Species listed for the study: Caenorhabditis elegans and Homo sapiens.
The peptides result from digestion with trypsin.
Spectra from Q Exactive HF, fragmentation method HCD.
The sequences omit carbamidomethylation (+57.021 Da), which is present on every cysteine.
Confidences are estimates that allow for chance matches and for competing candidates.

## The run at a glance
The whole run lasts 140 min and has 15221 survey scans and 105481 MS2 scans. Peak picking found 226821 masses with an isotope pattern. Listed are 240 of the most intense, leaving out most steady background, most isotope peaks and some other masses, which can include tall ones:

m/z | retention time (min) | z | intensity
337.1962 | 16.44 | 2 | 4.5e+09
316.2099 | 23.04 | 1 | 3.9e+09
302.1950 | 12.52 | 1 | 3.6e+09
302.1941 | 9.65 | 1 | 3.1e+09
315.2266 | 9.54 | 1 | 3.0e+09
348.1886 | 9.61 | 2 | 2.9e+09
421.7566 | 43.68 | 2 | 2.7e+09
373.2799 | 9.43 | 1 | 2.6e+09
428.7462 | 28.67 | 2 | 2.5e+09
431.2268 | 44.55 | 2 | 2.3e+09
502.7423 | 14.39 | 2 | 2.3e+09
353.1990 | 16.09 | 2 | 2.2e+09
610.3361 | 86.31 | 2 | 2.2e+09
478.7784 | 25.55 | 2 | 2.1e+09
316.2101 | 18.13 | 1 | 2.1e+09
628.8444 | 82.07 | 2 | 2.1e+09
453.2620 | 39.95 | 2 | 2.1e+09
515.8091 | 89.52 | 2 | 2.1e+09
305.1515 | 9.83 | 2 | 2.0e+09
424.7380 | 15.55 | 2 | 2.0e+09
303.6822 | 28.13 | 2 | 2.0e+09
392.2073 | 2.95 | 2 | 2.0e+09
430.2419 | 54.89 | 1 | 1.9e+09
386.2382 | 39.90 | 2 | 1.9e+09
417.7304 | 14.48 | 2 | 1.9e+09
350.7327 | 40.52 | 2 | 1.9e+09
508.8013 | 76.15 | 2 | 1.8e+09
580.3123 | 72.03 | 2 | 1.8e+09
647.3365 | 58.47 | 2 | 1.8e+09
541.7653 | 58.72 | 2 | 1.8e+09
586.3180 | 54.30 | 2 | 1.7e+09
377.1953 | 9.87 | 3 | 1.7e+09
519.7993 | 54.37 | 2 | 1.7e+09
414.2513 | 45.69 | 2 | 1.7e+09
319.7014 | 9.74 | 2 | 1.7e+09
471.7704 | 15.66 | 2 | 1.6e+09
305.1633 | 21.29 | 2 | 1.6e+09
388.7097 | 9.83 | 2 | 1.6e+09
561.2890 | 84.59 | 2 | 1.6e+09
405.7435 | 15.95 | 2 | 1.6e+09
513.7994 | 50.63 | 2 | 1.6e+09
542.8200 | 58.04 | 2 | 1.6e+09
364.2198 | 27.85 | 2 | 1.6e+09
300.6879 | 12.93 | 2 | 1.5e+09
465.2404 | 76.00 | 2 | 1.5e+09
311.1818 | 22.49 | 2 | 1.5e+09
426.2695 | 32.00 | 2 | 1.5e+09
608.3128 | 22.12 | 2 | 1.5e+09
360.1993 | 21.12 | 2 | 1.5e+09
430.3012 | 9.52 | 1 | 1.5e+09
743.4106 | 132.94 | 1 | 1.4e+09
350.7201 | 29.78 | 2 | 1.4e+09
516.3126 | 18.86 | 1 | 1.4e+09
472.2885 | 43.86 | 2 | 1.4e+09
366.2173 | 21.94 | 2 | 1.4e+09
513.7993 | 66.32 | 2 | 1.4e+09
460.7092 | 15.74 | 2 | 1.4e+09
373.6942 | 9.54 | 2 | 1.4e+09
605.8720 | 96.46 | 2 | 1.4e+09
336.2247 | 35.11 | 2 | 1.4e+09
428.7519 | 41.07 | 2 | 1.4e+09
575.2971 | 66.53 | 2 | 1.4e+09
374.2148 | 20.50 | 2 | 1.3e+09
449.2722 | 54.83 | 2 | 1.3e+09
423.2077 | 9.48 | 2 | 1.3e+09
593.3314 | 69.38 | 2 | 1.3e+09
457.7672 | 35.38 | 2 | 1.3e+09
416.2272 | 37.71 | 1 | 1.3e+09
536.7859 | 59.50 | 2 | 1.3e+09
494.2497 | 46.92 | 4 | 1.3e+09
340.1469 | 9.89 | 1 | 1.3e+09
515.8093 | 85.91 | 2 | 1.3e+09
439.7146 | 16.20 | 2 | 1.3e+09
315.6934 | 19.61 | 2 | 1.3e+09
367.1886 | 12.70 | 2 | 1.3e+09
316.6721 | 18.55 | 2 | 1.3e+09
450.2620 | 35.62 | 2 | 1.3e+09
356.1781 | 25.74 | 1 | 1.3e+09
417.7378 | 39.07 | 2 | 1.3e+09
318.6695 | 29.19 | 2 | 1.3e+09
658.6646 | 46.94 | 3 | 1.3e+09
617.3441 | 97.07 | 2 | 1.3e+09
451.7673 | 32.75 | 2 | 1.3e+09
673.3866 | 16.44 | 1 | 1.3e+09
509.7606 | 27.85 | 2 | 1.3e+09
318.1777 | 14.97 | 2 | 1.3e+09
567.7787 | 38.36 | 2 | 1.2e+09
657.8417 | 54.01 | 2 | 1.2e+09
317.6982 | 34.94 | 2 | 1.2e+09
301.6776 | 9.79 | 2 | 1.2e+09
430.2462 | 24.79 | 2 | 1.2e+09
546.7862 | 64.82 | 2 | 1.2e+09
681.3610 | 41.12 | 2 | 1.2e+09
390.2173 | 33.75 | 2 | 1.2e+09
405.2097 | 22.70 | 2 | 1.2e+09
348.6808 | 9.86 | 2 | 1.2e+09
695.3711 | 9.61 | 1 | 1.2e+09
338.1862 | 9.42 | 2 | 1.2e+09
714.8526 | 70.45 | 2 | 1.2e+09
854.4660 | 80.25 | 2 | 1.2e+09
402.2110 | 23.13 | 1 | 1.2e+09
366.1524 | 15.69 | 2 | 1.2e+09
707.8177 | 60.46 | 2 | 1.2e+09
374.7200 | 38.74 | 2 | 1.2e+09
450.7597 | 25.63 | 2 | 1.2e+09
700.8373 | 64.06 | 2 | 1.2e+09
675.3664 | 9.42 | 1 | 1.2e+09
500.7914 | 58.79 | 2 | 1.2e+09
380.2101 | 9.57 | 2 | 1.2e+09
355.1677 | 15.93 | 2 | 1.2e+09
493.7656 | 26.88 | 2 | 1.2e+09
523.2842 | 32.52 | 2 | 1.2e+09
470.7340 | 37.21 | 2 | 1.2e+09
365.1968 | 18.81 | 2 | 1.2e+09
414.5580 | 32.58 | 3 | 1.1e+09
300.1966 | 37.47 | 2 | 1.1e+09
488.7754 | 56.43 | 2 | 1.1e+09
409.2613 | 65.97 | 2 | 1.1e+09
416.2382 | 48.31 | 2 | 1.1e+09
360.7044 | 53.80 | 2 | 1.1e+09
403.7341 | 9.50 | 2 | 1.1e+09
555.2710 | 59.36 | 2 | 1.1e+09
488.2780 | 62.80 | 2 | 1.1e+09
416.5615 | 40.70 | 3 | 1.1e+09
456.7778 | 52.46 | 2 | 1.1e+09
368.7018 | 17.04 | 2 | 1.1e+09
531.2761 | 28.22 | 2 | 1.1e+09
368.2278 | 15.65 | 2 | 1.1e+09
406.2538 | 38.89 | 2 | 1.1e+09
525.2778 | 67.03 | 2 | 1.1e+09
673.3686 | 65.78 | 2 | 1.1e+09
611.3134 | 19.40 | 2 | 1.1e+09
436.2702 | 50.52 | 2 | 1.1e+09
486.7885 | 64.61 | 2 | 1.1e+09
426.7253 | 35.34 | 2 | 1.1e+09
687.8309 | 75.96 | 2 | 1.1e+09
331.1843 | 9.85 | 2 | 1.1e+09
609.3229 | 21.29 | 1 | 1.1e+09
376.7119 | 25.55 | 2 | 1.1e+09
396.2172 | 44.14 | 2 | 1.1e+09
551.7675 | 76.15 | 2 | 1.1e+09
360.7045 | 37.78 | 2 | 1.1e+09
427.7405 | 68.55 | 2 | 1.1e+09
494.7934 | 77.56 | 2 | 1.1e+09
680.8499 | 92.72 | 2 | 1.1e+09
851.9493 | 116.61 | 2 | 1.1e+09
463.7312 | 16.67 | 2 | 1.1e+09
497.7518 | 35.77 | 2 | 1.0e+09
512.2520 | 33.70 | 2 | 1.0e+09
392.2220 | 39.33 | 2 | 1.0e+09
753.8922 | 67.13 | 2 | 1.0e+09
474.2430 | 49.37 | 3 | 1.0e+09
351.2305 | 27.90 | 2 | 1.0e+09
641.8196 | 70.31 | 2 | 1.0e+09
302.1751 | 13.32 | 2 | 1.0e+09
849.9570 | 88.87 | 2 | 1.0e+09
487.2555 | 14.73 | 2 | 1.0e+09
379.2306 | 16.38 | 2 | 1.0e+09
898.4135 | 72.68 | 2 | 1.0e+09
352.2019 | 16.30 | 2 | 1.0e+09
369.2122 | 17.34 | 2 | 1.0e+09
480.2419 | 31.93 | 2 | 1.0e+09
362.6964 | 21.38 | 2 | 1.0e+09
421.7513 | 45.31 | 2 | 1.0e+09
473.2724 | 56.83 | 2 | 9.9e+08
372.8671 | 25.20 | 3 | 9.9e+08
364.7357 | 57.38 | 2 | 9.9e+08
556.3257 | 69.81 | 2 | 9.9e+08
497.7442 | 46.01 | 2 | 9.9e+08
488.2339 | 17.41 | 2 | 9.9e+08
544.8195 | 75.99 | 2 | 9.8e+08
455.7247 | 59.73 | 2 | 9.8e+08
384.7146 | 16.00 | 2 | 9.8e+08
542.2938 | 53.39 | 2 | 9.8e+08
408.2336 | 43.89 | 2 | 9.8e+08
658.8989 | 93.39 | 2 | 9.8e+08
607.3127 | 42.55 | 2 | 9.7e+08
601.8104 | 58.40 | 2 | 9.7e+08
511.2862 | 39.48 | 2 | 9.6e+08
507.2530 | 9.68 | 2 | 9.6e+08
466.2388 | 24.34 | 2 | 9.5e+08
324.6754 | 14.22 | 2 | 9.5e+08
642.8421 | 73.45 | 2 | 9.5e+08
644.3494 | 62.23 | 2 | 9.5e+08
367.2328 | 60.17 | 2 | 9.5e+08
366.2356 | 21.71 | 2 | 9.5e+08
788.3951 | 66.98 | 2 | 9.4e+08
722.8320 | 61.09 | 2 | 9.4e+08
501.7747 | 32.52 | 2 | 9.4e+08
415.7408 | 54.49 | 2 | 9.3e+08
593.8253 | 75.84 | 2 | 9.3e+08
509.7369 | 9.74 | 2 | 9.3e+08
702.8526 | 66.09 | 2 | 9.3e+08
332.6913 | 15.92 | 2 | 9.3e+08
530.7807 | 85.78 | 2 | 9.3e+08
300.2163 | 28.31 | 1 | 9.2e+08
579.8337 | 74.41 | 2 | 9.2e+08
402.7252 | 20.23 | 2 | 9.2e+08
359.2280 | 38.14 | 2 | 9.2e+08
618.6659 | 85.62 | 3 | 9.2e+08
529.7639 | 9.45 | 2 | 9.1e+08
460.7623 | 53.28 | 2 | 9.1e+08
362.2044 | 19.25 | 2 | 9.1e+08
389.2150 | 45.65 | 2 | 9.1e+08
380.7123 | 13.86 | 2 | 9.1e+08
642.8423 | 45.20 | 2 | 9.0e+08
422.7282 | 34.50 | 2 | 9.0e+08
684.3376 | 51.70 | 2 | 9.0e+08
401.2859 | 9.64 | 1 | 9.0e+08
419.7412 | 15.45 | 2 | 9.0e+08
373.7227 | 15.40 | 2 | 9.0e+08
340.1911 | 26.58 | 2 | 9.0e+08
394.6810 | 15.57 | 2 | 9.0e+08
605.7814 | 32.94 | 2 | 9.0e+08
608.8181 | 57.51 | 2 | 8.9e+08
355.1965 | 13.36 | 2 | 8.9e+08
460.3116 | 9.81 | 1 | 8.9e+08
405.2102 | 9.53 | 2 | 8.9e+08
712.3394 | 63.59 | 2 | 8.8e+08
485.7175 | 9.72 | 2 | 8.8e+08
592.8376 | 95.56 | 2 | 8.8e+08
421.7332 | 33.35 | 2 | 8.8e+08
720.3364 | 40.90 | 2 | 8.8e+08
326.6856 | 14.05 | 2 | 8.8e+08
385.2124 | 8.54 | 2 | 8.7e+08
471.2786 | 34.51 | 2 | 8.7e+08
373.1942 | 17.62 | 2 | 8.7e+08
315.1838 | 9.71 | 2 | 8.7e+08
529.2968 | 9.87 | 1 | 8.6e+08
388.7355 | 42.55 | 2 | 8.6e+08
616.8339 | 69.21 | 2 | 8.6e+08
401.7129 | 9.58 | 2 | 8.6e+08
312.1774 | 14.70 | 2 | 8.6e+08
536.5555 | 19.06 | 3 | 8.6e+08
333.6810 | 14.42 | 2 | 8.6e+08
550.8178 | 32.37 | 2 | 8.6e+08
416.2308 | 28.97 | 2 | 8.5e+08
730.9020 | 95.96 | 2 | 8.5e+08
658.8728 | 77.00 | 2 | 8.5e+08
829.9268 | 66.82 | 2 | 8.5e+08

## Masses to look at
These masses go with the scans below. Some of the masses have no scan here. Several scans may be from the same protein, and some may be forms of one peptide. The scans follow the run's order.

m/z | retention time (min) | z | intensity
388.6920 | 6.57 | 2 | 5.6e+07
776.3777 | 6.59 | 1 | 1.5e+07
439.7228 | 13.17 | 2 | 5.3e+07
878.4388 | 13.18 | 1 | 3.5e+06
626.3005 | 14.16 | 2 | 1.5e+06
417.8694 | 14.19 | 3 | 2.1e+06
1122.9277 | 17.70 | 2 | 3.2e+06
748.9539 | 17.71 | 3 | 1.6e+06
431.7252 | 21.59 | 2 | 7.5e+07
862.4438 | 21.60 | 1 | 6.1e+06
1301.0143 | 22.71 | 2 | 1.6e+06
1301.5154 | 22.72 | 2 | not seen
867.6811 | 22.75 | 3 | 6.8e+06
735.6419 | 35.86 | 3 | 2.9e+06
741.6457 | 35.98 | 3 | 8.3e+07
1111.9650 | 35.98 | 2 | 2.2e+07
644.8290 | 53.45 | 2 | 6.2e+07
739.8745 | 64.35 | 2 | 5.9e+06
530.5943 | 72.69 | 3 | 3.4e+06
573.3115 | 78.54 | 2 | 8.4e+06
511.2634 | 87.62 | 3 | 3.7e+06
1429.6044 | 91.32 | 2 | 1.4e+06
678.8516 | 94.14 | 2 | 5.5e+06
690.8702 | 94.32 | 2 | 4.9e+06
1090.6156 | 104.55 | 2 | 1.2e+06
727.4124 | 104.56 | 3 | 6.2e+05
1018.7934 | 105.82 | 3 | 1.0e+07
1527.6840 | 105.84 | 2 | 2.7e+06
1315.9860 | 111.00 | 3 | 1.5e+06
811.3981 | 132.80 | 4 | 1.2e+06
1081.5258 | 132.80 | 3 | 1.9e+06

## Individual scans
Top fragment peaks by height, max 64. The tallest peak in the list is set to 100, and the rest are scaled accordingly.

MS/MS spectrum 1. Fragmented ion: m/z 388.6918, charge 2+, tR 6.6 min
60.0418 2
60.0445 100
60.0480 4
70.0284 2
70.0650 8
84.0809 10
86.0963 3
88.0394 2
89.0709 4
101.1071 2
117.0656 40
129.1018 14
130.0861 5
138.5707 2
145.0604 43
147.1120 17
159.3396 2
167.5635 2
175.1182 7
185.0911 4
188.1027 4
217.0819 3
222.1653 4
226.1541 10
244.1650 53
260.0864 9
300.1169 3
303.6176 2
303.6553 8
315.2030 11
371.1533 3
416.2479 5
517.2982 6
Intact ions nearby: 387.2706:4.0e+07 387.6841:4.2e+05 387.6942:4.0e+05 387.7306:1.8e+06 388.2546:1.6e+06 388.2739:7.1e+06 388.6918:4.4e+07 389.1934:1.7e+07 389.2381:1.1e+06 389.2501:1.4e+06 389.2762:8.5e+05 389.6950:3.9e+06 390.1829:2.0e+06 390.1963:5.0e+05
Identified fragments:
y1: 147.1120
y2: 244.1650
y3: 315.2030
y4: 416.2479
y5: 517.2982
b2: 145.0604
b3: 260.0864
y1-H2O: 129.1018
y1-NH3: 130.0861
y2-H2O: 226.1541
a1: 60.0445
a2: 117.0656
int. DT: 217.0819
immonium P: 70.0650
immonium K-NH3: 84.0809
immonium D: 88.0394
immonium K: 101.1071
Proposed peptide: SGDTTAPK
Reliability: near certain, 99%

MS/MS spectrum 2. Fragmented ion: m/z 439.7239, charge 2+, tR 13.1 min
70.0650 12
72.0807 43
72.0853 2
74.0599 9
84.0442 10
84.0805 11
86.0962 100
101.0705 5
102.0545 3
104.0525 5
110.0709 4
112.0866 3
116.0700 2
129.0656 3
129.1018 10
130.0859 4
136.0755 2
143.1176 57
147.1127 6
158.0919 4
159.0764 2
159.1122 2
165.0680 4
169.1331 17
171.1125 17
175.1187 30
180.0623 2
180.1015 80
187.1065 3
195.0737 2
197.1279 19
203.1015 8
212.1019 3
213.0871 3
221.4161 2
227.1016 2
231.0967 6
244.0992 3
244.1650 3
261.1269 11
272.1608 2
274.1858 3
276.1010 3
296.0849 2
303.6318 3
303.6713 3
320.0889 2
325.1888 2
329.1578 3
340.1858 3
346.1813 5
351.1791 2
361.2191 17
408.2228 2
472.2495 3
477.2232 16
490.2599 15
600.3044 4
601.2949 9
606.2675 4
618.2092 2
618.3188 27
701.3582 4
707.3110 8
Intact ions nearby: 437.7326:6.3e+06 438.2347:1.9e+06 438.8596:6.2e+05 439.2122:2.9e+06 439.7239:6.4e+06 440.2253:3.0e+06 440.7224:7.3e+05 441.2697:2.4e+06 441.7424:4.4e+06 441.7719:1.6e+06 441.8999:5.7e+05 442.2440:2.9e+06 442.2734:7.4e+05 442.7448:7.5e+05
Identified fragments:
y1: 175.1187
y2: 274.1858
y3: 361.2191
y4: 490.2599
y5: 618.3188
b2: 261.1269
y1-NH3: 158.0919
y4-H2O: 472.2495
y5-H2O: 600.3044
y5-NH3: 601.2949
y6-CH4SO: 701.3582
b2-CH4SO: 197.1279
b3-CH4SO: 325.1888
int. SV-CO: 159.1122
int. SV: 187.1065
int. M(ox)Q: 276.1010
immonium V: 72.0807
immonium E-H2O: 84.0442
immonium L/I: 86.0962
immonium Q: 101.0705
immonium E: 102.0545
immonium M: 104.0525
immonium R-NH3: 112.0866
Proposed peptide: LM(ox)QESVR
Reliability: near certain, 99%

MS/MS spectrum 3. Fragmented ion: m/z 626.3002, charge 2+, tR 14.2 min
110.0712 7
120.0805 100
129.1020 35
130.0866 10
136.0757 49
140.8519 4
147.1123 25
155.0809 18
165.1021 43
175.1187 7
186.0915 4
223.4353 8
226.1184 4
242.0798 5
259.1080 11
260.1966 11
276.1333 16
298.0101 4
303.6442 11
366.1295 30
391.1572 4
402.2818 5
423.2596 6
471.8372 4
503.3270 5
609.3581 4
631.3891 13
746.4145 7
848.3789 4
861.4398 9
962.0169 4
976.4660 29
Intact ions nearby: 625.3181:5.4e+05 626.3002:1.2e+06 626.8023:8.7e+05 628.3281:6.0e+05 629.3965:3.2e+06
Identified fragments:
y1: 147.1123
y3: 402.2818
y4: 503.3270
y5: 631.3891
y6: 746.4145
y7: 861.4398
y8: 976.4660
b2: 276.1333
b3: 391.1572
y1-H2O: 129.1020
y1-NH3: 130.0866
b2-NH3: 259.1080
immonium F: 120.0805
Proposed peptide: FQDDDQTRVK
Reliability: near certain, 99%

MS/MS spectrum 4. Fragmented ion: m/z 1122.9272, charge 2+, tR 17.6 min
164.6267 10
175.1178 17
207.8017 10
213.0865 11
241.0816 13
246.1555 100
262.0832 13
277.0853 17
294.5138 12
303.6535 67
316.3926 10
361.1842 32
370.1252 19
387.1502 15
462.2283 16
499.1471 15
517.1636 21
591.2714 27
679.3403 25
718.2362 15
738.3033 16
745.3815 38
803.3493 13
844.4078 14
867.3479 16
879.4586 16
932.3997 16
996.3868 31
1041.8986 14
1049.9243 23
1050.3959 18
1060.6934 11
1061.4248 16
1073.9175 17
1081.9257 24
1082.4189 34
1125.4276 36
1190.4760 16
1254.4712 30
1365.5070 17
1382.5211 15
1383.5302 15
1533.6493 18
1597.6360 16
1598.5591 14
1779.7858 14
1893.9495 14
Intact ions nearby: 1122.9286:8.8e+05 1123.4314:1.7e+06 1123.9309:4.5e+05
Identified fragments:
y1: 175.1178
y2: 246.1555
y3: 361.1842
y4: 462.2283
y5: 591.2714
y6: 738.3033
y7: 867.3479
y8: 996.3868
y9: 1125.4276
y10: 1254.4712
y11: 1382.5211
y13: 1597.6360
b3: 387.1502
y7-CH4SO: 803.3493
y10-CH4SO: 1190.4760
y11-NH3: 1365.5070
b2-NH3: 241.0816
b3-NH3: 370.1252
b4-NH3: 517.1636
b6-NH3: 718.2362
int. M(ox)N: 262.0832
int. EM(ox): 277.0853
y11 iso1: 1383.5302
Proposed peptide: QEEM(ox)NSQQEEEEM(ox)ETDAR
Reliability: near certain, 99%

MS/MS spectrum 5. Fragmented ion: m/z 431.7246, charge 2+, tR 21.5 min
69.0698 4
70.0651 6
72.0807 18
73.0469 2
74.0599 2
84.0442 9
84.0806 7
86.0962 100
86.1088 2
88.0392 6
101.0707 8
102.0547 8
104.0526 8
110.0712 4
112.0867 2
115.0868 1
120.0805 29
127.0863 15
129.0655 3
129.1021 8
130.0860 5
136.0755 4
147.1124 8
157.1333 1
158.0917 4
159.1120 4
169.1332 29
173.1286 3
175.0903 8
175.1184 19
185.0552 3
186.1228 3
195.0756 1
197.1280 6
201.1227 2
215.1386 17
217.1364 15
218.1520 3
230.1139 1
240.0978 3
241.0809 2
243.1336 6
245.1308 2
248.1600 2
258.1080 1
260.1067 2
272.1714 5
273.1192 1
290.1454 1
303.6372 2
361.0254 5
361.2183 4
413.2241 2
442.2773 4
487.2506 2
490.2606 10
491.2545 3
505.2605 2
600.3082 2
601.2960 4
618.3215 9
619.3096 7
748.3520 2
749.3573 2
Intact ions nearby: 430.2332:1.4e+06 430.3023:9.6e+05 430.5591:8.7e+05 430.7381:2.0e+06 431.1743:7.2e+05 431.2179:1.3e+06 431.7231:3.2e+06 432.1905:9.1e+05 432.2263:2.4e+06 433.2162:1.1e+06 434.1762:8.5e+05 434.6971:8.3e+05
Relative to scan 2, the neutral mass is about 16.00 Da lighter. Shared peaks include that scan's y1, y3, y4 and y5. Shifted by that mass: that scan's b2 to 245.1308.
Identified fragments:
y1: 175.1184
y3: 361.2183
y4: 490.2606
y5: 618.3215
y6: 749.3573
b2: 245.1308
y1-NH3: 158.0917
y5-H2O: 600.3082
y5-NH3: 601.2960
a2: 217.1364
int. QE-CO: 230.1139
int. QE-H2O: 240.0978
int. QE: 258.1080
int. MQ: 260.1067
immonium V: 72.0807
immonium E-H2O: 84.0442
immonium L/I: 86.0962
immonium Q: 101.0707
immonium E: 102.0547
immonium M: 104.0526
immonium R-NH3: 112.0867
Proposed peptide: LMQESVR
Reliability: near certain, 99%

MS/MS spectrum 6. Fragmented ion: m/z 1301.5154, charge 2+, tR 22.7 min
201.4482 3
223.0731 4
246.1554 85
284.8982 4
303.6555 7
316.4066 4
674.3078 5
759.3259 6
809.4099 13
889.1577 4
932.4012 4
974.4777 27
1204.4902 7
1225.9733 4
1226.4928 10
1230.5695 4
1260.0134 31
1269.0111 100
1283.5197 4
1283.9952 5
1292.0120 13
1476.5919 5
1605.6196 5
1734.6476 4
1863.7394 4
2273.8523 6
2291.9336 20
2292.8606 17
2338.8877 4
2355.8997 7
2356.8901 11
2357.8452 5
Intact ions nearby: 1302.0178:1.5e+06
Identified fragments:
y2: 246.1554
b6: 759.3259
b12: 1476.5919
b13: 1605.6196
b15: 1863.7394
b19: 2355.8997
y6-CH4SO: 674.3078
b19-NH3: 2338.8877
p-CH4SO^2+: 1269.0111
p-H2O^2+: 1292.0120
b19 iso1: 2356.8901
Proposed peptide: ESRQEEMNSQQEEEEM(ox)ETDAR as its M+1 isotope
Reliability: very likely, 90%

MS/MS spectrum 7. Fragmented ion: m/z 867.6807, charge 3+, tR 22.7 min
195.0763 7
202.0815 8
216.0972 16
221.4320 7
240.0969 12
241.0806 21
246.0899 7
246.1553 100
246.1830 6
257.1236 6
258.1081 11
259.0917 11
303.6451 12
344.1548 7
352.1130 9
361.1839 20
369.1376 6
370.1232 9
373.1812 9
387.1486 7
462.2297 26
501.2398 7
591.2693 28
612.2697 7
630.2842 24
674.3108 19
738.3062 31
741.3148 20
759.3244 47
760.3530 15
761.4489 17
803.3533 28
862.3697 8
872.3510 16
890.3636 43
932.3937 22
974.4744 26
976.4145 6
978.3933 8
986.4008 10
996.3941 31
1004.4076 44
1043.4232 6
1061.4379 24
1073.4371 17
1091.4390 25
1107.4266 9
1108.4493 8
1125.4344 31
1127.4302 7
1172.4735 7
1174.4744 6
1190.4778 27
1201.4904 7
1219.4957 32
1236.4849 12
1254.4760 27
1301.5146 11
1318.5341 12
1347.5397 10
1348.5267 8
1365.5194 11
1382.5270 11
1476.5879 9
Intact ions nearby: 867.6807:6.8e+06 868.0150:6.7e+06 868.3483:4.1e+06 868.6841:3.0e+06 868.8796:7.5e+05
Relative to scan 4, this peptide measures about 356.18 Da heavier. The peaks in common include that scan's y3, y4, y5, y6, y8, y9, y10 and y11.
Identified fragments:
y2: 246.1553
y3: 361.1839
y4: 462.2297
y5: 591.2693
y6: 738.3062
y8: 996.3941
y9: 1125.4344
y10: 1254.4760
y11: 1382.5270
y20^2+: 1236.4849
b3: 373.1812
b4: 501.2398
b5: 630.2842
b6: 759.3244
b7: 890.3636
b8: 1004.4076
b9: 1091.4390
b10: 1219.4957
b12: 1476.5879
y3-NH3: 344.1548
y6-CH4SO: 674.3108
y7-CH4SO: 803.3533
y8-CH4SO: 932.3937
y9-CH4SO: 1061.4379
y9-H2O: 1107.4266
y10-CH4SO: 1190.4778
y11-CH4SO: 1318.5341
b5-H2O: 612.2697
b6-H2O: 741.3148
b7-H2O: 872.3510
b8-H2O: 986.4008
b9-H2O: 1073.4371
b10-H2O: 1201.4904
a7: 862.3697
a8: 976.4145
int. NS: 202.0815
int. SQ: 216.0972
int. QE-H2O: 240.0969
int. EE-H2O: 241.0806
int. MN: 246.0899
int. QQ: 257.1236
int. QE: 258.1081
int. EE: 259.0917
int. QEE-H2O: 369.1376
int. QEE: 387.1486
Proposed peptide: ESRQEEMNSQQEEEEM(ox)ETDAR
Reliability: near certain, 99%

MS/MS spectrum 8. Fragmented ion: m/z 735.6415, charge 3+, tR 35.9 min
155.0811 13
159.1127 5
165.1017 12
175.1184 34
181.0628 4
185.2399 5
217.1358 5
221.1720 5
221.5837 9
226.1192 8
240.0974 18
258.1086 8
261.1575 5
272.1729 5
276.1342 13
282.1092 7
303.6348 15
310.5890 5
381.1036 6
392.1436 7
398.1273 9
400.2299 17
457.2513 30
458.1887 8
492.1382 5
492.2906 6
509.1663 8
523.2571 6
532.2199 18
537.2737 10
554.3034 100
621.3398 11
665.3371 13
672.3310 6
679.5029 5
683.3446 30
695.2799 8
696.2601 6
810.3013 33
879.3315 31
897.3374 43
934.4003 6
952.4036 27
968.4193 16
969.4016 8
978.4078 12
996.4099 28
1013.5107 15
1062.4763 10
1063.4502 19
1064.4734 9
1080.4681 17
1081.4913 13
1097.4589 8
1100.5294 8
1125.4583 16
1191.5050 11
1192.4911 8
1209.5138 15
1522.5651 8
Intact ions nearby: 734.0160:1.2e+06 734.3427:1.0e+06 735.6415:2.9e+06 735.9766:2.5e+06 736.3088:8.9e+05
Identified fragments:
y1: 175.1184
y3: 400.2299
y4: 457.2513
y5: 554.3034
y6: 683.3446
y9: 952.4036
y10: 1080.4681
y11: 1209.5138
b4: 532.2199
b5: 695.2799
b6: 810.3013
b7: 897.3374
b8: 996.4099
b9: 1125.4583
b13: 1522.5651
y5-NH3: 537.2737
y6-H2O: 665.3371
y9-H2O: 934.4003
y10-NH3: 1063.4502
y11-H2O: 1191.5050
y11-NH3: 1192.4911
b7-H2O: 879.3315
a9: 1097.4589
int. PG: 155.0811
int. PQ: 226.1192
int. EQ-H2O: 240.0974
int. EQ: 258.1086
int. QD(-h2o)GD: 398.1273
Proposed peptide: MREDYDSVEQD(-h2o)GDEPGPQR
Reliability: toss-up, 45%
Next best: MREDYDSVEQDGD(-h2o)EPGPQR [toss-up, 40%]
Positional isomers that this scan does not fully resolve.

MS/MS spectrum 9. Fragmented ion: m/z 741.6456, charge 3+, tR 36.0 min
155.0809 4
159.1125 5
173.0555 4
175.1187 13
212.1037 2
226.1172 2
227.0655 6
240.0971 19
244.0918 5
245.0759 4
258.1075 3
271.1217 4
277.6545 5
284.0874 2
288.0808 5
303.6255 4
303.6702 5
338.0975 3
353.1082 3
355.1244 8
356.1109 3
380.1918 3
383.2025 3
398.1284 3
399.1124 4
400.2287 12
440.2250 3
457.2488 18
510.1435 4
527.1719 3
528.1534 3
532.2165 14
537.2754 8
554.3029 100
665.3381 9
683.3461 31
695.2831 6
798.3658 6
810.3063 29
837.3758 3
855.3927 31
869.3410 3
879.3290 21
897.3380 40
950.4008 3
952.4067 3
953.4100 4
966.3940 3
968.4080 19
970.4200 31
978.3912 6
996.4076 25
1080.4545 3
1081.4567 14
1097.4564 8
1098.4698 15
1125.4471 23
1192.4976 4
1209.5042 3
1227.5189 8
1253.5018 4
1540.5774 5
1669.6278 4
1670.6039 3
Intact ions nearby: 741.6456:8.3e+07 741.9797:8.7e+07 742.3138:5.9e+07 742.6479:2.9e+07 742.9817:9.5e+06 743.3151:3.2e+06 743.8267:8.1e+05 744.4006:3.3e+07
Identified fragments:
y1: 175.1187
y3: 400.2287
y4: 457.2488
y5: 554.3029
y5^2+: 277.6545
y6: 683.3461
y7: 798.3658
y8: 855.3927
y9: 970.4200
y10: 1098.4698
y11: 1227.5189
b4: 532.2165
b5: 695.2831
b6: 810.3063
b7: 897.3380
b8: 996.4076
b9: 1125.4471
b10: 1253.5018
b13: 1540.5774
b14: 1669.6278
y3-NH3: 383.2025
y4-NH3: 440.2250
y5-NH3: 537.2754
y6-H2O: 665.3381
y8-H2O: 837.3758
y9-H2O: 952.4067
y10-H2O: 1080.4545
y10-NH3: 1081.4567
y11-H2O: 1209.5042
b2-NH3: 271.1217
b7-H2O: 879.3290
b8-H2O: 978.3912
a7: 869.3410
a8: 968.4080
a9: 1097.4564
int. PG: 155.0809
int. DG: 173.0555
int. PQ: 226.1172
int. ED-H2O: 227.0655
int. EQ-H2O: 240.0971
int. QD: 244.0918
int. ED: 245.0759
int. EQ: 258.1075
int. DGD: 288.0808
int. PGPQ: 380.1918
y9-H2O iso1: 953.4100
Proposed peptide: MREDYDSVEQDGDEPGPQR
Reliability: near certain, 99%

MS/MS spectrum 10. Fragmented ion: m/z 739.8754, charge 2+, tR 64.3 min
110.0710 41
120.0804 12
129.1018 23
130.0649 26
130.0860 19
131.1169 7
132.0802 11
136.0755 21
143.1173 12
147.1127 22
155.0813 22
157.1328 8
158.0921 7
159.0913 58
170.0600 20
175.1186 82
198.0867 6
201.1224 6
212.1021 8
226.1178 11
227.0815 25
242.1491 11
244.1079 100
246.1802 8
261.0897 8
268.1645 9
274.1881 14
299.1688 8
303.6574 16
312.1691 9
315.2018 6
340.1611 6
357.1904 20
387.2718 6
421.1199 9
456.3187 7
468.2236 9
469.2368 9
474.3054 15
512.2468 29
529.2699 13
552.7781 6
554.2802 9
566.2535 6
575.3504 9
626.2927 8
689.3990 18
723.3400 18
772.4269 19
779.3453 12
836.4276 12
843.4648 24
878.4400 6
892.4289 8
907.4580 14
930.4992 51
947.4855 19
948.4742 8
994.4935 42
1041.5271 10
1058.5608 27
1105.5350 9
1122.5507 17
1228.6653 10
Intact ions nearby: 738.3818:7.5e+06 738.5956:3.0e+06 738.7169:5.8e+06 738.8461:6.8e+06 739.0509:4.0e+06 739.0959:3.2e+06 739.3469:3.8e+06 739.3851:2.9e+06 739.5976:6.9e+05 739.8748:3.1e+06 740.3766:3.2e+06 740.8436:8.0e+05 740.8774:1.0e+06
Identified fragments:
y1: 175.1186
y2: 274.1881
y3: 387.2718
y4: 474.3054
y5: 575.3504
y6: 689.3990
y7: 836.4276
y8: 907.4580
y9: 994.4935
y10: 1122.5507
b2: 244.1079
b3: 357.1904
y1-NH3: 158.0921
y7-CH4SO: 772.4269
y8-CH4SO: 843.4648
y9-CH4SO: 930.4992
y10-CH4SO: 1058.5608
y10-NH3: 1105.5350
y10-H2O^2+: 552.7781
y12-CH4SO: 1228.6653
b4-NH3: 468.2236
b5-H2O: 554.2802
b6-NH3: 626.2927
int. SI: 201.1224
int. IQ: 242.1491
int. GIQ: 299.1688
immonium W: 159.0913
Proposed peptide: WGIQSAM(ox)NTSIVR
Reliability: near certain, 99%

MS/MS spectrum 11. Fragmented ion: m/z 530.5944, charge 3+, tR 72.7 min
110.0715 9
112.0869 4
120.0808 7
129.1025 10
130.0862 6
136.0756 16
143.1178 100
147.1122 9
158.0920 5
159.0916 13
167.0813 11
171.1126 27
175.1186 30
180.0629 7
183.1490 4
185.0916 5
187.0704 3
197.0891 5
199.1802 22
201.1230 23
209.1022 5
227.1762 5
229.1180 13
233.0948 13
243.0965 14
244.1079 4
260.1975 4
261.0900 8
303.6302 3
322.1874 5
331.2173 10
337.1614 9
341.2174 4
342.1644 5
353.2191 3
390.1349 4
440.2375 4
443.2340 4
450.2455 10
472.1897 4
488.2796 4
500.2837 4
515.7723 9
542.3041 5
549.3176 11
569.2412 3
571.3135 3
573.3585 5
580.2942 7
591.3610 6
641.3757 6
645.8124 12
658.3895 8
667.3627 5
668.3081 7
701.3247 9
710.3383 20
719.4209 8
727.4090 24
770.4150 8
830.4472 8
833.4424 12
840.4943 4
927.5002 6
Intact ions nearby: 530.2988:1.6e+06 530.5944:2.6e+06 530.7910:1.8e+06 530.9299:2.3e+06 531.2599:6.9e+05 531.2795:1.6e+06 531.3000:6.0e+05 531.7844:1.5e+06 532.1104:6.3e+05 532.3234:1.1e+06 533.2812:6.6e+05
Identified fragments:
y1: 175.1186
y2: 331.2173
y5: 658.3895
y8^2+: 515.7723
y9^2+: 580.2942
y10^2+: 645.8124
y11^2+: 710.3383
b2: 171.1126
y1-NH3: 158.0920
y3-NH3: 443.2340
y4-NH3: 542.3041
y5-NH3: 641.3757
y6-NH3: 770.4150
y11-H2O^2+: 701.3247
a2: 143.1178
int. EG: 187.0704
int. EV-CO: 201.1230
int. EV: 229.1180
int. EM-CO: 233.0948
int. GW: 244.1079
int. EM: 261.0900
immonium R-NH3: 112.0869
immonium W: 159.0916
Proposed peptide: GLEMEGWEVVERR
Reliability: near certain, 99%

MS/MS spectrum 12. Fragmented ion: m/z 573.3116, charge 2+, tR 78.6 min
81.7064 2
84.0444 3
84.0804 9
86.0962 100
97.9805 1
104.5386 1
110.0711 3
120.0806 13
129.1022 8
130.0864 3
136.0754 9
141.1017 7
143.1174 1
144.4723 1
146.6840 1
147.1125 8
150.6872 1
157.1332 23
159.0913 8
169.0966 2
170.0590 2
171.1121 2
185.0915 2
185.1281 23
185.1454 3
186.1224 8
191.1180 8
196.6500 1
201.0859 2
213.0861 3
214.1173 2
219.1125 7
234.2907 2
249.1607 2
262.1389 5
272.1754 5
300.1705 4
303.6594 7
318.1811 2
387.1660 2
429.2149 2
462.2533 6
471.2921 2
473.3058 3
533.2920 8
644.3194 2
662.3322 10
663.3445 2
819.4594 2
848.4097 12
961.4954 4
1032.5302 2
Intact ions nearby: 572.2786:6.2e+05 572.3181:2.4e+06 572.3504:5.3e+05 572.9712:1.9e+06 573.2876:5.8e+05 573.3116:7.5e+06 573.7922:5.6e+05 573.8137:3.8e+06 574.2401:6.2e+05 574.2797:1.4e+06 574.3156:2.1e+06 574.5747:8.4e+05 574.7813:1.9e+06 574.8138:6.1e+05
Identified fragments:
y1: 147.1125
y2: 262.1389
y4: 462.2533
y5: 533.2920
y6: 662.3322
y7: 848.4097
y8: 961.4954
y9: 1032.5302
b2: 185.1281
y1-H2O: 129.1022
y1-NH3: 130.0864
y6-H2O: 644.3194
a2: 157.1332
int. EA: 201.0859
int. IW-CO: 272.1754
int. IW: 300.1705
int. WEA: 387.1660
int. IWE: 429.2149
immonium E-H2O: 84.0444
immonium K-NH3: 84.0804
immonium L/I: 86.0962
immonium W: 159.0913
Proposed peptide: LAIWEASLDK
Reliability: near certain, 99%

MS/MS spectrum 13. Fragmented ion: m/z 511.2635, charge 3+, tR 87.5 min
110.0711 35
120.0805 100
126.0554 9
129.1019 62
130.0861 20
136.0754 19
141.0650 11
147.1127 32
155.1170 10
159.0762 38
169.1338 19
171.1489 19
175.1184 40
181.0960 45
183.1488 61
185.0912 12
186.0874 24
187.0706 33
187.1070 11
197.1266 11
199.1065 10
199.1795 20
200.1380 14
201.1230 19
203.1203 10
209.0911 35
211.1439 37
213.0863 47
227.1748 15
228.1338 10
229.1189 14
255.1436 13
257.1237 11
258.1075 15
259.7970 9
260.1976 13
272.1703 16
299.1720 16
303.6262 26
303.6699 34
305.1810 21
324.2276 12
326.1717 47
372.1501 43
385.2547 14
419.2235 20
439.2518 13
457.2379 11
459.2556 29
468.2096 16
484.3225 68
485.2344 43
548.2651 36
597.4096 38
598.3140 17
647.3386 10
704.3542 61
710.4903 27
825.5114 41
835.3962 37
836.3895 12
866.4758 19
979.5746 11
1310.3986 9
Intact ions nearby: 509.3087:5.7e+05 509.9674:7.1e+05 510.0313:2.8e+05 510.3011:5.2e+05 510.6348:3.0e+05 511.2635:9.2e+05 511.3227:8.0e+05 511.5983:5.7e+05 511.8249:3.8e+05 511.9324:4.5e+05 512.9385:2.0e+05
Identified fragments:
y1: 147.1127
y3: 305.1810
y4: 419.2235
y5: 548.2651
y6: 647.3386
y7: 704.3542
y8: 835.3962
b2: 187.0706
b3: 258.1075
b4: 372.1501
b5: 485.2344
b6: 598.3140
y1-H2O: 129.1019
y1-NH3: 130.0861
y2-H2O: 200.1380
y2-NH3: 201.1230
b5-NH3: 468.2096
a2: 159.0762
a5: 457.2379
int. AAN: 257.1237
int. ANI: 299.1720
Proposed peptide: DAANILVMGVENSAK
Reliability: near certain, 99%
Likely interfering peptide: VPDLIVIPR, 2+, precursor 511.32. Ions: y1 175.1184, b2 197.1266, y2 272.1703, y3 385.2547, y4 484.3225, y5 597.4096, y6 710.4903, y7 825.5114

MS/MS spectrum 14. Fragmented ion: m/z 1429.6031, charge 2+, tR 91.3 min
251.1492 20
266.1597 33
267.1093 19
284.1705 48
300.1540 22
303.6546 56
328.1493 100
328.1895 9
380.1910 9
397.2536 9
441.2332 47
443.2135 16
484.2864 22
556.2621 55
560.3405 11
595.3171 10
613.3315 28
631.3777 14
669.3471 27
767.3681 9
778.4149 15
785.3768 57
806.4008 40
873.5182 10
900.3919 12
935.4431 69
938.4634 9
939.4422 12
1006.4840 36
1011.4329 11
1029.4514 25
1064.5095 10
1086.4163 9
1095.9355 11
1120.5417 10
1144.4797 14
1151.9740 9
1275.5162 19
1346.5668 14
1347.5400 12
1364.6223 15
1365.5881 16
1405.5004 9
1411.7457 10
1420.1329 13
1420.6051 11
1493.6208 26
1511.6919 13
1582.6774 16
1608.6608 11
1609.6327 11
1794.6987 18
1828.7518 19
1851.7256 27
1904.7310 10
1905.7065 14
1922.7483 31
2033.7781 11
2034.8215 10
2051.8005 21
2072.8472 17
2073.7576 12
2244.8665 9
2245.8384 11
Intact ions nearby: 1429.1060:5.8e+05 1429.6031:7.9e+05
Identified fragments:
y2: 284.1705
y3: 397.2536
y4: 484.2864
y5: 613.3315
y7: 785.3768
y8: 900.3919
y9: 1029.4514
y10: 1144.4797
y11: 1275.5162
y12: 1346.5668
y13: 1493.6208
y14: 1608.6608
y16: 1794.6987
y17: 1851.7256
y18: 1922.7483
y19: 2051.8005
b10: 1064.5095
b13: 1365.5881
b21: 2245.8384
y2-H2O: 266.1597
y5-H2O: 595.3171
y7-H2O: 767.3681
y9-H2O: 1011.4329
y18-H2O: 1904.7310
y18-NH3: 1905.7065
y19-H2O: 2033.7781
y19-NH3: 2034.8215
y20-NH3^2+: 1086.4163
b25-H2O^2+: 1347.5400
p-H2O^2+: 1420.6051
int. LHE: 380.1910
int. DVLD: 443.2135
Proposed peptide: (carb)-ADVLDLHEAGGEDFAMDEDGDESIHK
Reliability: long shot, 35%

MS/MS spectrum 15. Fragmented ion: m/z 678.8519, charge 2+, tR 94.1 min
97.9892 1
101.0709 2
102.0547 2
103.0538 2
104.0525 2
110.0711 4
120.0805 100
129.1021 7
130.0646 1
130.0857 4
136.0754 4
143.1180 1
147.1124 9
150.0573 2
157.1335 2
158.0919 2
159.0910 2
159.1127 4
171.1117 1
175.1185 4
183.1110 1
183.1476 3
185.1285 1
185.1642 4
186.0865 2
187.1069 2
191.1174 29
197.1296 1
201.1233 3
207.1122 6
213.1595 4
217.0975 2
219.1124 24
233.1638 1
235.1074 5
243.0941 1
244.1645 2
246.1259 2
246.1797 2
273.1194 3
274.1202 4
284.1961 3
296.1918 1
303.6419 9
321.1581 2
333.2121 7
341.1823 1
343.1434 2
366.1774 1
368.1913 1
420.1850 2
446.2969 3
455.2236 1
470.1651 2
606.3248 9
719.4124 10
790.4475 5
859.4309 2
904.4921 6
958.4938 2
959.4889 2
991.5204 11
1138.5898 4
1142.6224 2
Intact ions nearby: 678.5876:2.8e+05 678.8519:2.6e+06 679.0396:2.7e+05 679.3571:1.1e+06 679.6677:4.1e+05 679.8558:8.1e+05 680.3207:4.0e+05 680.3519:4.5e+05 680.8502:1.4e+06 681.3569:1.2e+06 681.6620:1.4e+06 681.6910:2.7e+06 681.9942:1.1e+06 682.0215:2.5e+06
Identified fragments:
y1: 147.1124
y2: 246.1797
y3: 333.2121
y4: 446.2969
y5: 606.3248
y6: 719.4124
y7: 790.4475
y8: 904.4921
y9: 991.5204
y10: 1138.5898
b2: 219.1124
b3: 366.1774
y1-H2O: 129.1021
y1-NH3: 130.0857
a2: 191.1174
int. AL-CO: 157.1335
int. NA-CO: 158.0919
int. SV-CO: 159.1127
int. LS-H2O: 183.1110
int. AL: 185.1285
int. NA: 186.0865
int. SV: 187.1069
int. LS: 201.1233
int. FS-CO: 207.1122
int. FS-H2O: 217.0975
int. FS: 235.1074
int. LC-CO: 246.1259
int. SNA: 273.1194
int. LC: 274.1202
int. AFSN: 420.1850
immonium F: 120.0805
Proposed peptide: FAFSNALCLSVK
Reliability: near certain, 99%

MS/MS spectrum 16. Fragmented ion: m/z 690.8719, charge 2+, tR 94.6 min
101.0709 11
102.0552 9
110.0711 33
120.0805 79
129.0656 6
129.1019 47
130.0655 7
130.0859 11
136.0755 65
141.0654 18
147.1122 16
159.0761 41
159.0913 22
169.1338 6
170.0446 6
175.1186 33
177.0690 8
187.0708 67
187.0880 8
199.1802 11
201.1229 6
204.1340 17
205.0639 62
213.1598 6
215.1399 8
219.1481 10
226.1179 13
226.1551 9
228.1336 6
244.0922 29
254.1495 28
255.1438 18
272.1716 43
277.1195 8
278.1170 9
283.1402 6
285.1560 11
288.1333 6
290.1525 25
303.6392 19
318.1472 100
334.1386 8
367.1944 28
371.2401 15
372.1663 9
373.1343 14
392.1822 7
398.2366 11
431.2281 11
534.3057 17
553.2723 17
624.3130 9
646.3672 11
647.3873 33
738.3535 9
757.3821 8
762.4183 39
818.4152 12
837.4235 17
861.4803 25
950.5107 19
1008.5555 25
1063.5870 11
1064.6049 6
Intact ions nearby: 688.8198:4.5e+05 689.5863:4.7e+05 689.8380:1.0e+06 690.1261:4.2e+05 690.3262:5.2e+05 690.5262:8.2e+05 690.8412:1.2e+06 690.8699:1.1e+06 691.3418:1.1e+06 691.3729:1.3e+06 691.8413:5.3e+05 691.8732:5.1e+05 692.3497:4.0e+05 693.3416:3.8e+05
Identified fragments:
y1: 147.1122
y2: 204.1340
y3: 367.1944
y4: 553.2723
y5: 624.3130
y6: 738.3535
y7: 837.4235
y8: 950.5107
y9: 1063.5870
b2: 205.0639
b3: 318.1472
b4: 431.2281
y1-H2O: 129.1019
y1-NH3: 130.0859
b2-CH4SO: 141.0654
b3-CH4SO: 254.1495
a2: 177.0690
a3: 290.1525
int. VNA: 285.1560
int. NAW: 372.1663
int. IVNA: 398.2366
immonium Y: 136.0755
immonium W: 159.0913
Proposed peptide: M(ox)GLIIVNAWYGK
Reliability: near certain, 99%

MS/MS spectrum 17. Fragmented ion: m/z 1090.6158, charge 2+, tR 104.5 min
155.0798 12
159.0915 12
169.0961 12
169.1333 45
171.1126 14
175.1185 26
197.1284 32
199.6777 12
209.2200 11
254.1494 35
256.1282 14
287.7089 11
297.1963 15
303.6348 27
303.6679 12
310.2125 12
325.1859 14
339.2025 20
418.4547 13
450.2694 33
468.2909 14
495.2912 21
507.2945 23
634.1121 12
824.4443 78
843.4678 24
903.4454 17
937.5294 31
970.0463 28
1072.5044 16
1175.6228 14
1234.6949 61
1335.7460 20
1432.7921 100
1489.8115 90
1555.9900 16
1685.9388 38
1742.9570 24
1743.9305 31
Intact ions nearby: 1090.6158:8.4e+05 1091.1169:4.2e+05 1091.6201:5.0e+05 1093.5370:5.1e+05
Identified fragments:
y1: 175.1185
y4: 468.2909
y8: 824.4443
y9: 937.5294
y12: 1234.6949
y13: 1335.7460
y14: 1432.7921
y15: 1489.8115
y17: 1685.9388
y17^2+: 843.4678
y18: 1742.9570
y20^2+: 970.0463
b2: 171.1126
b4: 339.2025
b6: 495.2912
int. GP: 155.0798
int. AP: 169.0961
int. PV-CO: 169.1333
int. PV: 197.1284
int. PVG: 254.1494
int. GPT: 256.1282
int. VLP: 310.2125
int. APVG: 325.1859
int. PVGPV: 450.2694
int. PVGPVG: 507.2945
Proposed peptide: VAAPVGPVGPTPTVLPMGAPVPR
Reliability: near certain, 99%

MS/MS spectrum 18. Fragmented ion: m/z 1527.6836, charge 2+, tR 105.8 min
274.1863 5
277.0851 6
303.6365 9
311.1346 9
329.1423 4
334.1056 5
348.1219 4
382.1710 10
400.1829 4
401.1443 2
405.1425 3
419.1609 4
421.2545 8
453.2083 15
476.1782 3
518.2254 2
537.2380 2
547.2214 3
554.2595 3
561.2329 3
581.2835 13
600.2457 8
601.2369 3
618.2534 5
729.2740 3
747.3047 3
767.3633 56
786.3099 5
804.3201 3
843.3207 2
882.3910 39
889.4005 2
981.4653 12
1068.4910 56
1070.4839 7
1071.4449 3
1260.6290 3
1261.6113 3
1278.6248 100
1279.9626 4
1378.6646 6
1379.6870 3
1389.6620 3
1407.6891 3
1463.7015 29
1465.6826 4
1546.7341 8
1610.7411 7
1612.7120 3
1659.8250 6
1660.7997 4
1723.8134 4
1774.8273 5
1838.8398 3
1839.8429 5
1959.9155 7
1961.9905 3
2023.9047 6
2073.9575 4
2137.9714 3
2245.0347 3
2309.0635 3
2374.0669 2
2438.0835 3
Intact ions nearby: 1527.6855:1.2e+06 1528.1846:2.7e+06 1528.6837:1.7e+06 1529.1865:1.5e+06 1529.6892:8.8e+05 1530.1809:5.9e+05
Identified fragments:
y2: 274.1863
y3: 421.2545
y4: 581.2835
y5: 767.3633
y6: 882.3910
y7: 981.4653
y8: 1068.4910
y10: 1278.6248
y12: 1463.7015
y13: 1610.7411
y14: 1723.8134
y15: 1838.8398
y17: 2023.9047
y18: 2137.9714
b3: 329.1423
b4: 400.1829
b6: 618.2534
b7: 747.3047
b8: 804.3201
y10-H2O: 1260.6290
y10-NH3: 1261.6113
y11-NH3: 1389.6620
y13-CH4SO: 1546.7341
y14-CH4SO: 1659.8250
b3-H2O: 311.1346
b4-H2O: 382.1710
b5-H2O: 453.2083
b6-CH4SO: 554.2595
b6-H2O: 600.2457
b7-H2O: 729.2740
b8-H2O: 786.3099
b11-NH3: 1071.4449
int. M(ox)E: 277.0851
int. M(ox)EG: 334.1056
int. AM(ox)E: 348.1219
int. AM(ox)EG: 405.1425
int. AAM(ox)E: 419.1609
y15 iso1: 1839.8429
Proposed peptide: EAQAAM(ox)EGLNGQDLM(ox)GQPISVDWCFVR
Reliability: near certain, 99%

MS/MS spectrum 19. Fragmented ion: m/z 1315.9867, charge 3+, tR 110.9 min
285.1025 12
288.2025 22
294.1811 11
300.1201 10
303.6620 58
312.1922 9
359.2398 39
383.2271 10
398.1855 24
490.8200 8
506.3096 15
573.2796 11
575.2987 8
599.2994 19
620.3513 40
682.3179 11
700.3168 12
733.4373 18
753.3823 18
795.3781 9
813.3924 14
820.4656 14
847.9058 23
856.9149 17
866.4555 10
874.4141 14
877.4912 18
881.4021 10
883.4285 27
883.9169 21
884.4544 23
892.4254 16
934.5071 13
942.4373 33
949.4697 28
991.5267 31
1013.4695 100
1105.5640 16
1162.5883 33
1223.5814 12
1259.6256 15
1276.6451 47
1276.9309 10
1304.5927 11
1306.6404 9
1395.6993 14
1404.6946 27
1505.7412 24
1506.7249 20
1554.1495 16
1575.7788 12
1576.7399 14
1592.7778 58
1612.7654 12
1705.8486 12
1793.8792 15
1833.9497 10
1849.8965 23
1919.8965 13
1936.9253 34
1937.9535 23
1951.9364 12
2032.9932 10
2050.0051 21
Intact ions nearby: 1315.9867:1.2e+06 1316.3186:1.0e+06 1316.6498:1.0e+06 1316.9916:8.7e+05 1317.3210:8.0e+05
Identified fragments:
y2: 288.2025
y3: 359.2398
y4: 506.3096
y5: 620.3513
y6: 733.4373
y7: 820.4656
y8: 877.4912
y9: 934.5071
y10: 991.5267
y11: 1105.5640
y12: 1162.5883
y13: 1276.6451
y14: 1404.6946
y15: 1505.7412
y15^2+: 753.3823
y16: 1592.7778
y17: 1705.8486
y19: 1849.8965
y20: 1936.9253
y21: 2050.0051
b2: 285.1025
b3: 398.1855
b6: 700.3168
b7: 813.3924
b8: 942.4373
b9: 1013.4695
b13: 1395.6993
b16^2+: 856.9149
b17^2+: 892.4254
b30^2+: 1506.7249
y12-NH3^2+: 573.2796
y13-NH3: 1259.6256
y16-NH3: 1575.7788
y20-NH3: 1919.8965
y21-NH3: 2032.9932
b7-H2O: 795.3781
b9-CH4SO: 949.4697
b12-H2O: 1306.6404
b16-H2O^2+: 847.9058
b17-H2O^2+: 883.4285
b17-NH3^2+: 883.9169
int. PLT-H2O: 294.1811
int. PLT: 312.1922
int. APLT: 383.2271
int. PLTATD: 599.2994
Proposed peptide: M(ox)HISQSIEAPLTATDTAILSGSLSTQNGNGGGSINFALR
Reliability: near certain, 99%

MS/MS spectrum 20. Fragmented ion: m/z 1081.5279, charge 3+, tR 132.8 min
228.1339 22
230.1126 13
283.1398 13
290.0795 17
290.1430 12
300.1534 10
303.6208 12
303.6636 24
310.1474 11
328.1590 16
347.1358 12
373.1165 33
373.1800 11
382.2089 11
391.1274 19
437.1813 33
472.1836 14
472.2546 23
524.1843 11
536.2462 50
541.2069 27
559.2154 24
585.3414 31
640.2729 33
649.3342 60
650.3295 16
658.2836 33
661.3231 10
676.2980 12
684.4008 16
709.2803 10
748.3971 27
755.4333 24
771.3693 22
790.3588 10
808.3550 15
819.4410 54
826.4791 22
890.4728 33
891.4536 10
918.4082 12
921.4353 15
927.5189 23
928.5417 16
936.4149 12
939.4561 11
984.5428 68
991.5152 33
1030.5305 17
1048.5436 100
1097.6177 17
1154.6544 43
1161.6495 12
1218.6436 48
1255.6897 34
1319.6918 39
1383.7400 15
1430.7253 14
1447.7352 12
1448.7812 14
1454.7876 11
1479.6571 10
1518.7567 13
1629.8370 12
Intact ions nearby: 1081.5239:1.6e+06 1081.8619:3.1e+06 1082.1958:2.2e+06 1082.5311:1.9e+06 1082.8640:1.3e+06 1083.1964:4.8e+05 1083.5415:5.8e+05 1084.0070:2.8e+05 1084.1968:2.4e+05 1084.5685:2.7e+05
Identified fragments:
y2: 290.1430
y3: 437.1813
y4: 536.2462
y5: 649.3342
y6: 748.3971
y7: 819.4410
y8: 890.4728
y9: 991.5152
y10: 1048.5436
y11: 1161.6495
y12: 1218.6436
y13: 1319.6918
y14: 1447.7352
b3: 347.1358
b6: 676.2980
b8: 936.4149
y3-CH4SO: 373.1800
y6-CH4SO: 684.4008
y7-CH4SO: 755.4333
y8-CH4SO: 826.4791
y9-CH4SO: 927.5189
y10-CH4SO: 984.5428
y10-H2O: 1030.5305
y12-CH4SO: 1154.6544
y13-CH4SO: 1255.6897
y14-NH3: 1430.7253
y15-CH4SO: 1454.7876
y16-NH3: 1629.8370
b5-H2O: 559.2154
b6-H2O: 658.2836
b7-H2O: 771.3693
b8-H2O: 918.4082
b13-H2O: 1479.6571
int. VQ: 228.1339
int. QT: 230.1126
int. CE: 290.0795
int. DAL: 300.1534
int. QAQ: 328.1590
int. CET-H2O: 373.1165
int. CET: 391.1274
Proposed peptide: SVCETVLM(ox)DFDALVQAQTGLGTAAVIVM(ox)DR
Reliability: near certain, 99%

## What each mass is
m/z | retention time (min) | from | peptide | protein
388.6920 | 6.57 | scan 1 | SGDTTAPK | NDUFV1
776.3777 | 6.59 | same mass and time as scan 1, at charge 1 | SGDTTAPK | NDUFV1
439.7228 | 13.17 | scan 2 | LM(ox)QESVR | DNAJC11
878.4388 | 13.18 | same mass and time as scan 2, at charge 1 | LM(ox)QESVR | DNAJC11
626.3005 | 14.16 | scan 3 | FQDDDQTRVK | DNAJC11
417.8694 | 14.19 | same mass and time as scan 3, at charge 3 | FQDDDQTRVK | DNAJC11
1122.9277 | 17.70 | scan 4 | QEEM(ox)NSQQEEEEM(ox)ETDAR | SF3B2
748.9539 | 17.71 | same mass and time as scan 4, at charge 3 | QEEM(ox)NSQQEEEEM(ox)ETDAR | SF3B2
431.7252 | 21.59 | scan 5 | LMQESVR | DNAJC11
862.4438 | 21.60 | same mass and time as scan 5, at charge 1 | LMQESVR | DNAJC11
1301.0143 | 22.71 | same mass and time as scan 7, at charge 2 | ESRQEEMNSQQEEEEM(ox)ETDAR | SF3B2
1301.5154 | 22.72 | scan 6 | ESRQEEMNSQQEEEEM(ox)ETDAR as its M+1 isotope | SF3B2
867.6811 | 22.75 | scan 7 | ESRQEEMNSQQEEEEM(ox)ETDAR | SF3B2
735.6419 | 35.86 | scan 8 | MREDYDSVEQD(-h2o)GDEPGPQR (site uncertain) | RBM8A
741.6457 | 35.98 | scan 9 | MREDYDSVEQDGDEPGPQR | RBM8A
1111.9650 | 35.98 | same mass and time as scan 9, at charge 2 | MREDYDSVEQDGDEPGPQR | RBM8A
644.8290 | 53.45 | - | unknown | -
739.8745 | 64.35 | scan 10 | WGIQSAM(ox)NTSIVR | DNAJC11
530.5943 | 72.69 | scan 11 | GLEMEGWEVVERR | DNAJC11
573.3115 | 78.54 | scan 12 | LAIWEASLDK | RMND1
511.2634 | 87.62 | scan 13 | DAANILVMGVENSAK | RMND1
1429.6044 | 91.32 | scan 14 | (carb)-ADVLDLHEAGGEDFAMDEDGDESIHK (only a guess) | RBM8A, if the peptide is right
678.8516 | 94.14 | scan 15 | FAFSNALCLSVK | RMND1
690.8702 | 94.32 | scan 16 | M(ox)GLIIVNAWYGK | DNAJC11
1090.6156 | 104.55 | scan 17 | VAAPVGPVGPTPTVLPMGAPVPR | SF3B2
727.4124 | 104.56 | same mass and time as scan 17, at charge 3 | VAAPVGPVGPTPTVLPMGAPVPR | SF3B2
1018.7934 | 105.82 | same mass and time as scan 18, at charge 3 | EAQAAM(ox)EGLNGQDLM(ox)GQPISVDWCFVR | RBM8A
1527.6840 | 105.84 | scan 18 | EAQAAM(ox)EGLNGQDLM(ox)GQPISVDWCFVR | RBM8A
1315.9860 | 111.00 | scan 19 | M(ox)HISQSIEAPLTATDTAILSGSLSTQNGNGGGSINFALR | DNAJC11
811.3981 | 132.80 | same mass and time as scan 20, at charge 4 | SVCETVLM(ox)DFDALVQAQTGLGTAAVIVM(ox)DR | NDUFV1
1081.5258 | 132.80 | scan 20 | SVCETVLM(ox)DFDALVQAQTGLGTAAVIVM(ox)DR | NDUFV1

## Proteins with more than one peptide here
- Scans 1 and 20: 2 peptides of NADH dehydrogenase [ubiquinone] flavoprotein 1, mitochondrial (NDUFV1, P49821, Homo sapiens). These scans cover residues 21-28 and 330-359 of its 464 residues.
- Scans 2, 3, 5, 10, 11, 16 and 19: 6 peptides of DnaJ homolog subfamily C member 11 (DNAJC11, Q9NVH1, Homo sapiens). These scans cover residues 85-97, 162-200, 274-286, 314-323, 444-450 and 460-471 of its 559 residues.
- Scans 4, 6, 7 and 17: 3 peptides of Splicing factor 3B subunit 2 (SF3B2, Q13435, Homo sapiens). These scans cover residues 223-245 and 281-301 of its 895 residues.
- Scans 8, 9 and 18: 2 peptides of RNA-binding protein 8A (RBM8A, Q9Y5S9, Homo sapiens). These scans cover residues 50-68 and 126-152 of its 174 residues. Scan 14 may belong here too.
- Scans 12, 13 and 15: 3 peptides of Required for meiotic nuclear division protein 1 homolog (RMND1, Q9NWS8, Homo sapiens). These scans cover residues 205-219 and 303-324 of its 449 residues.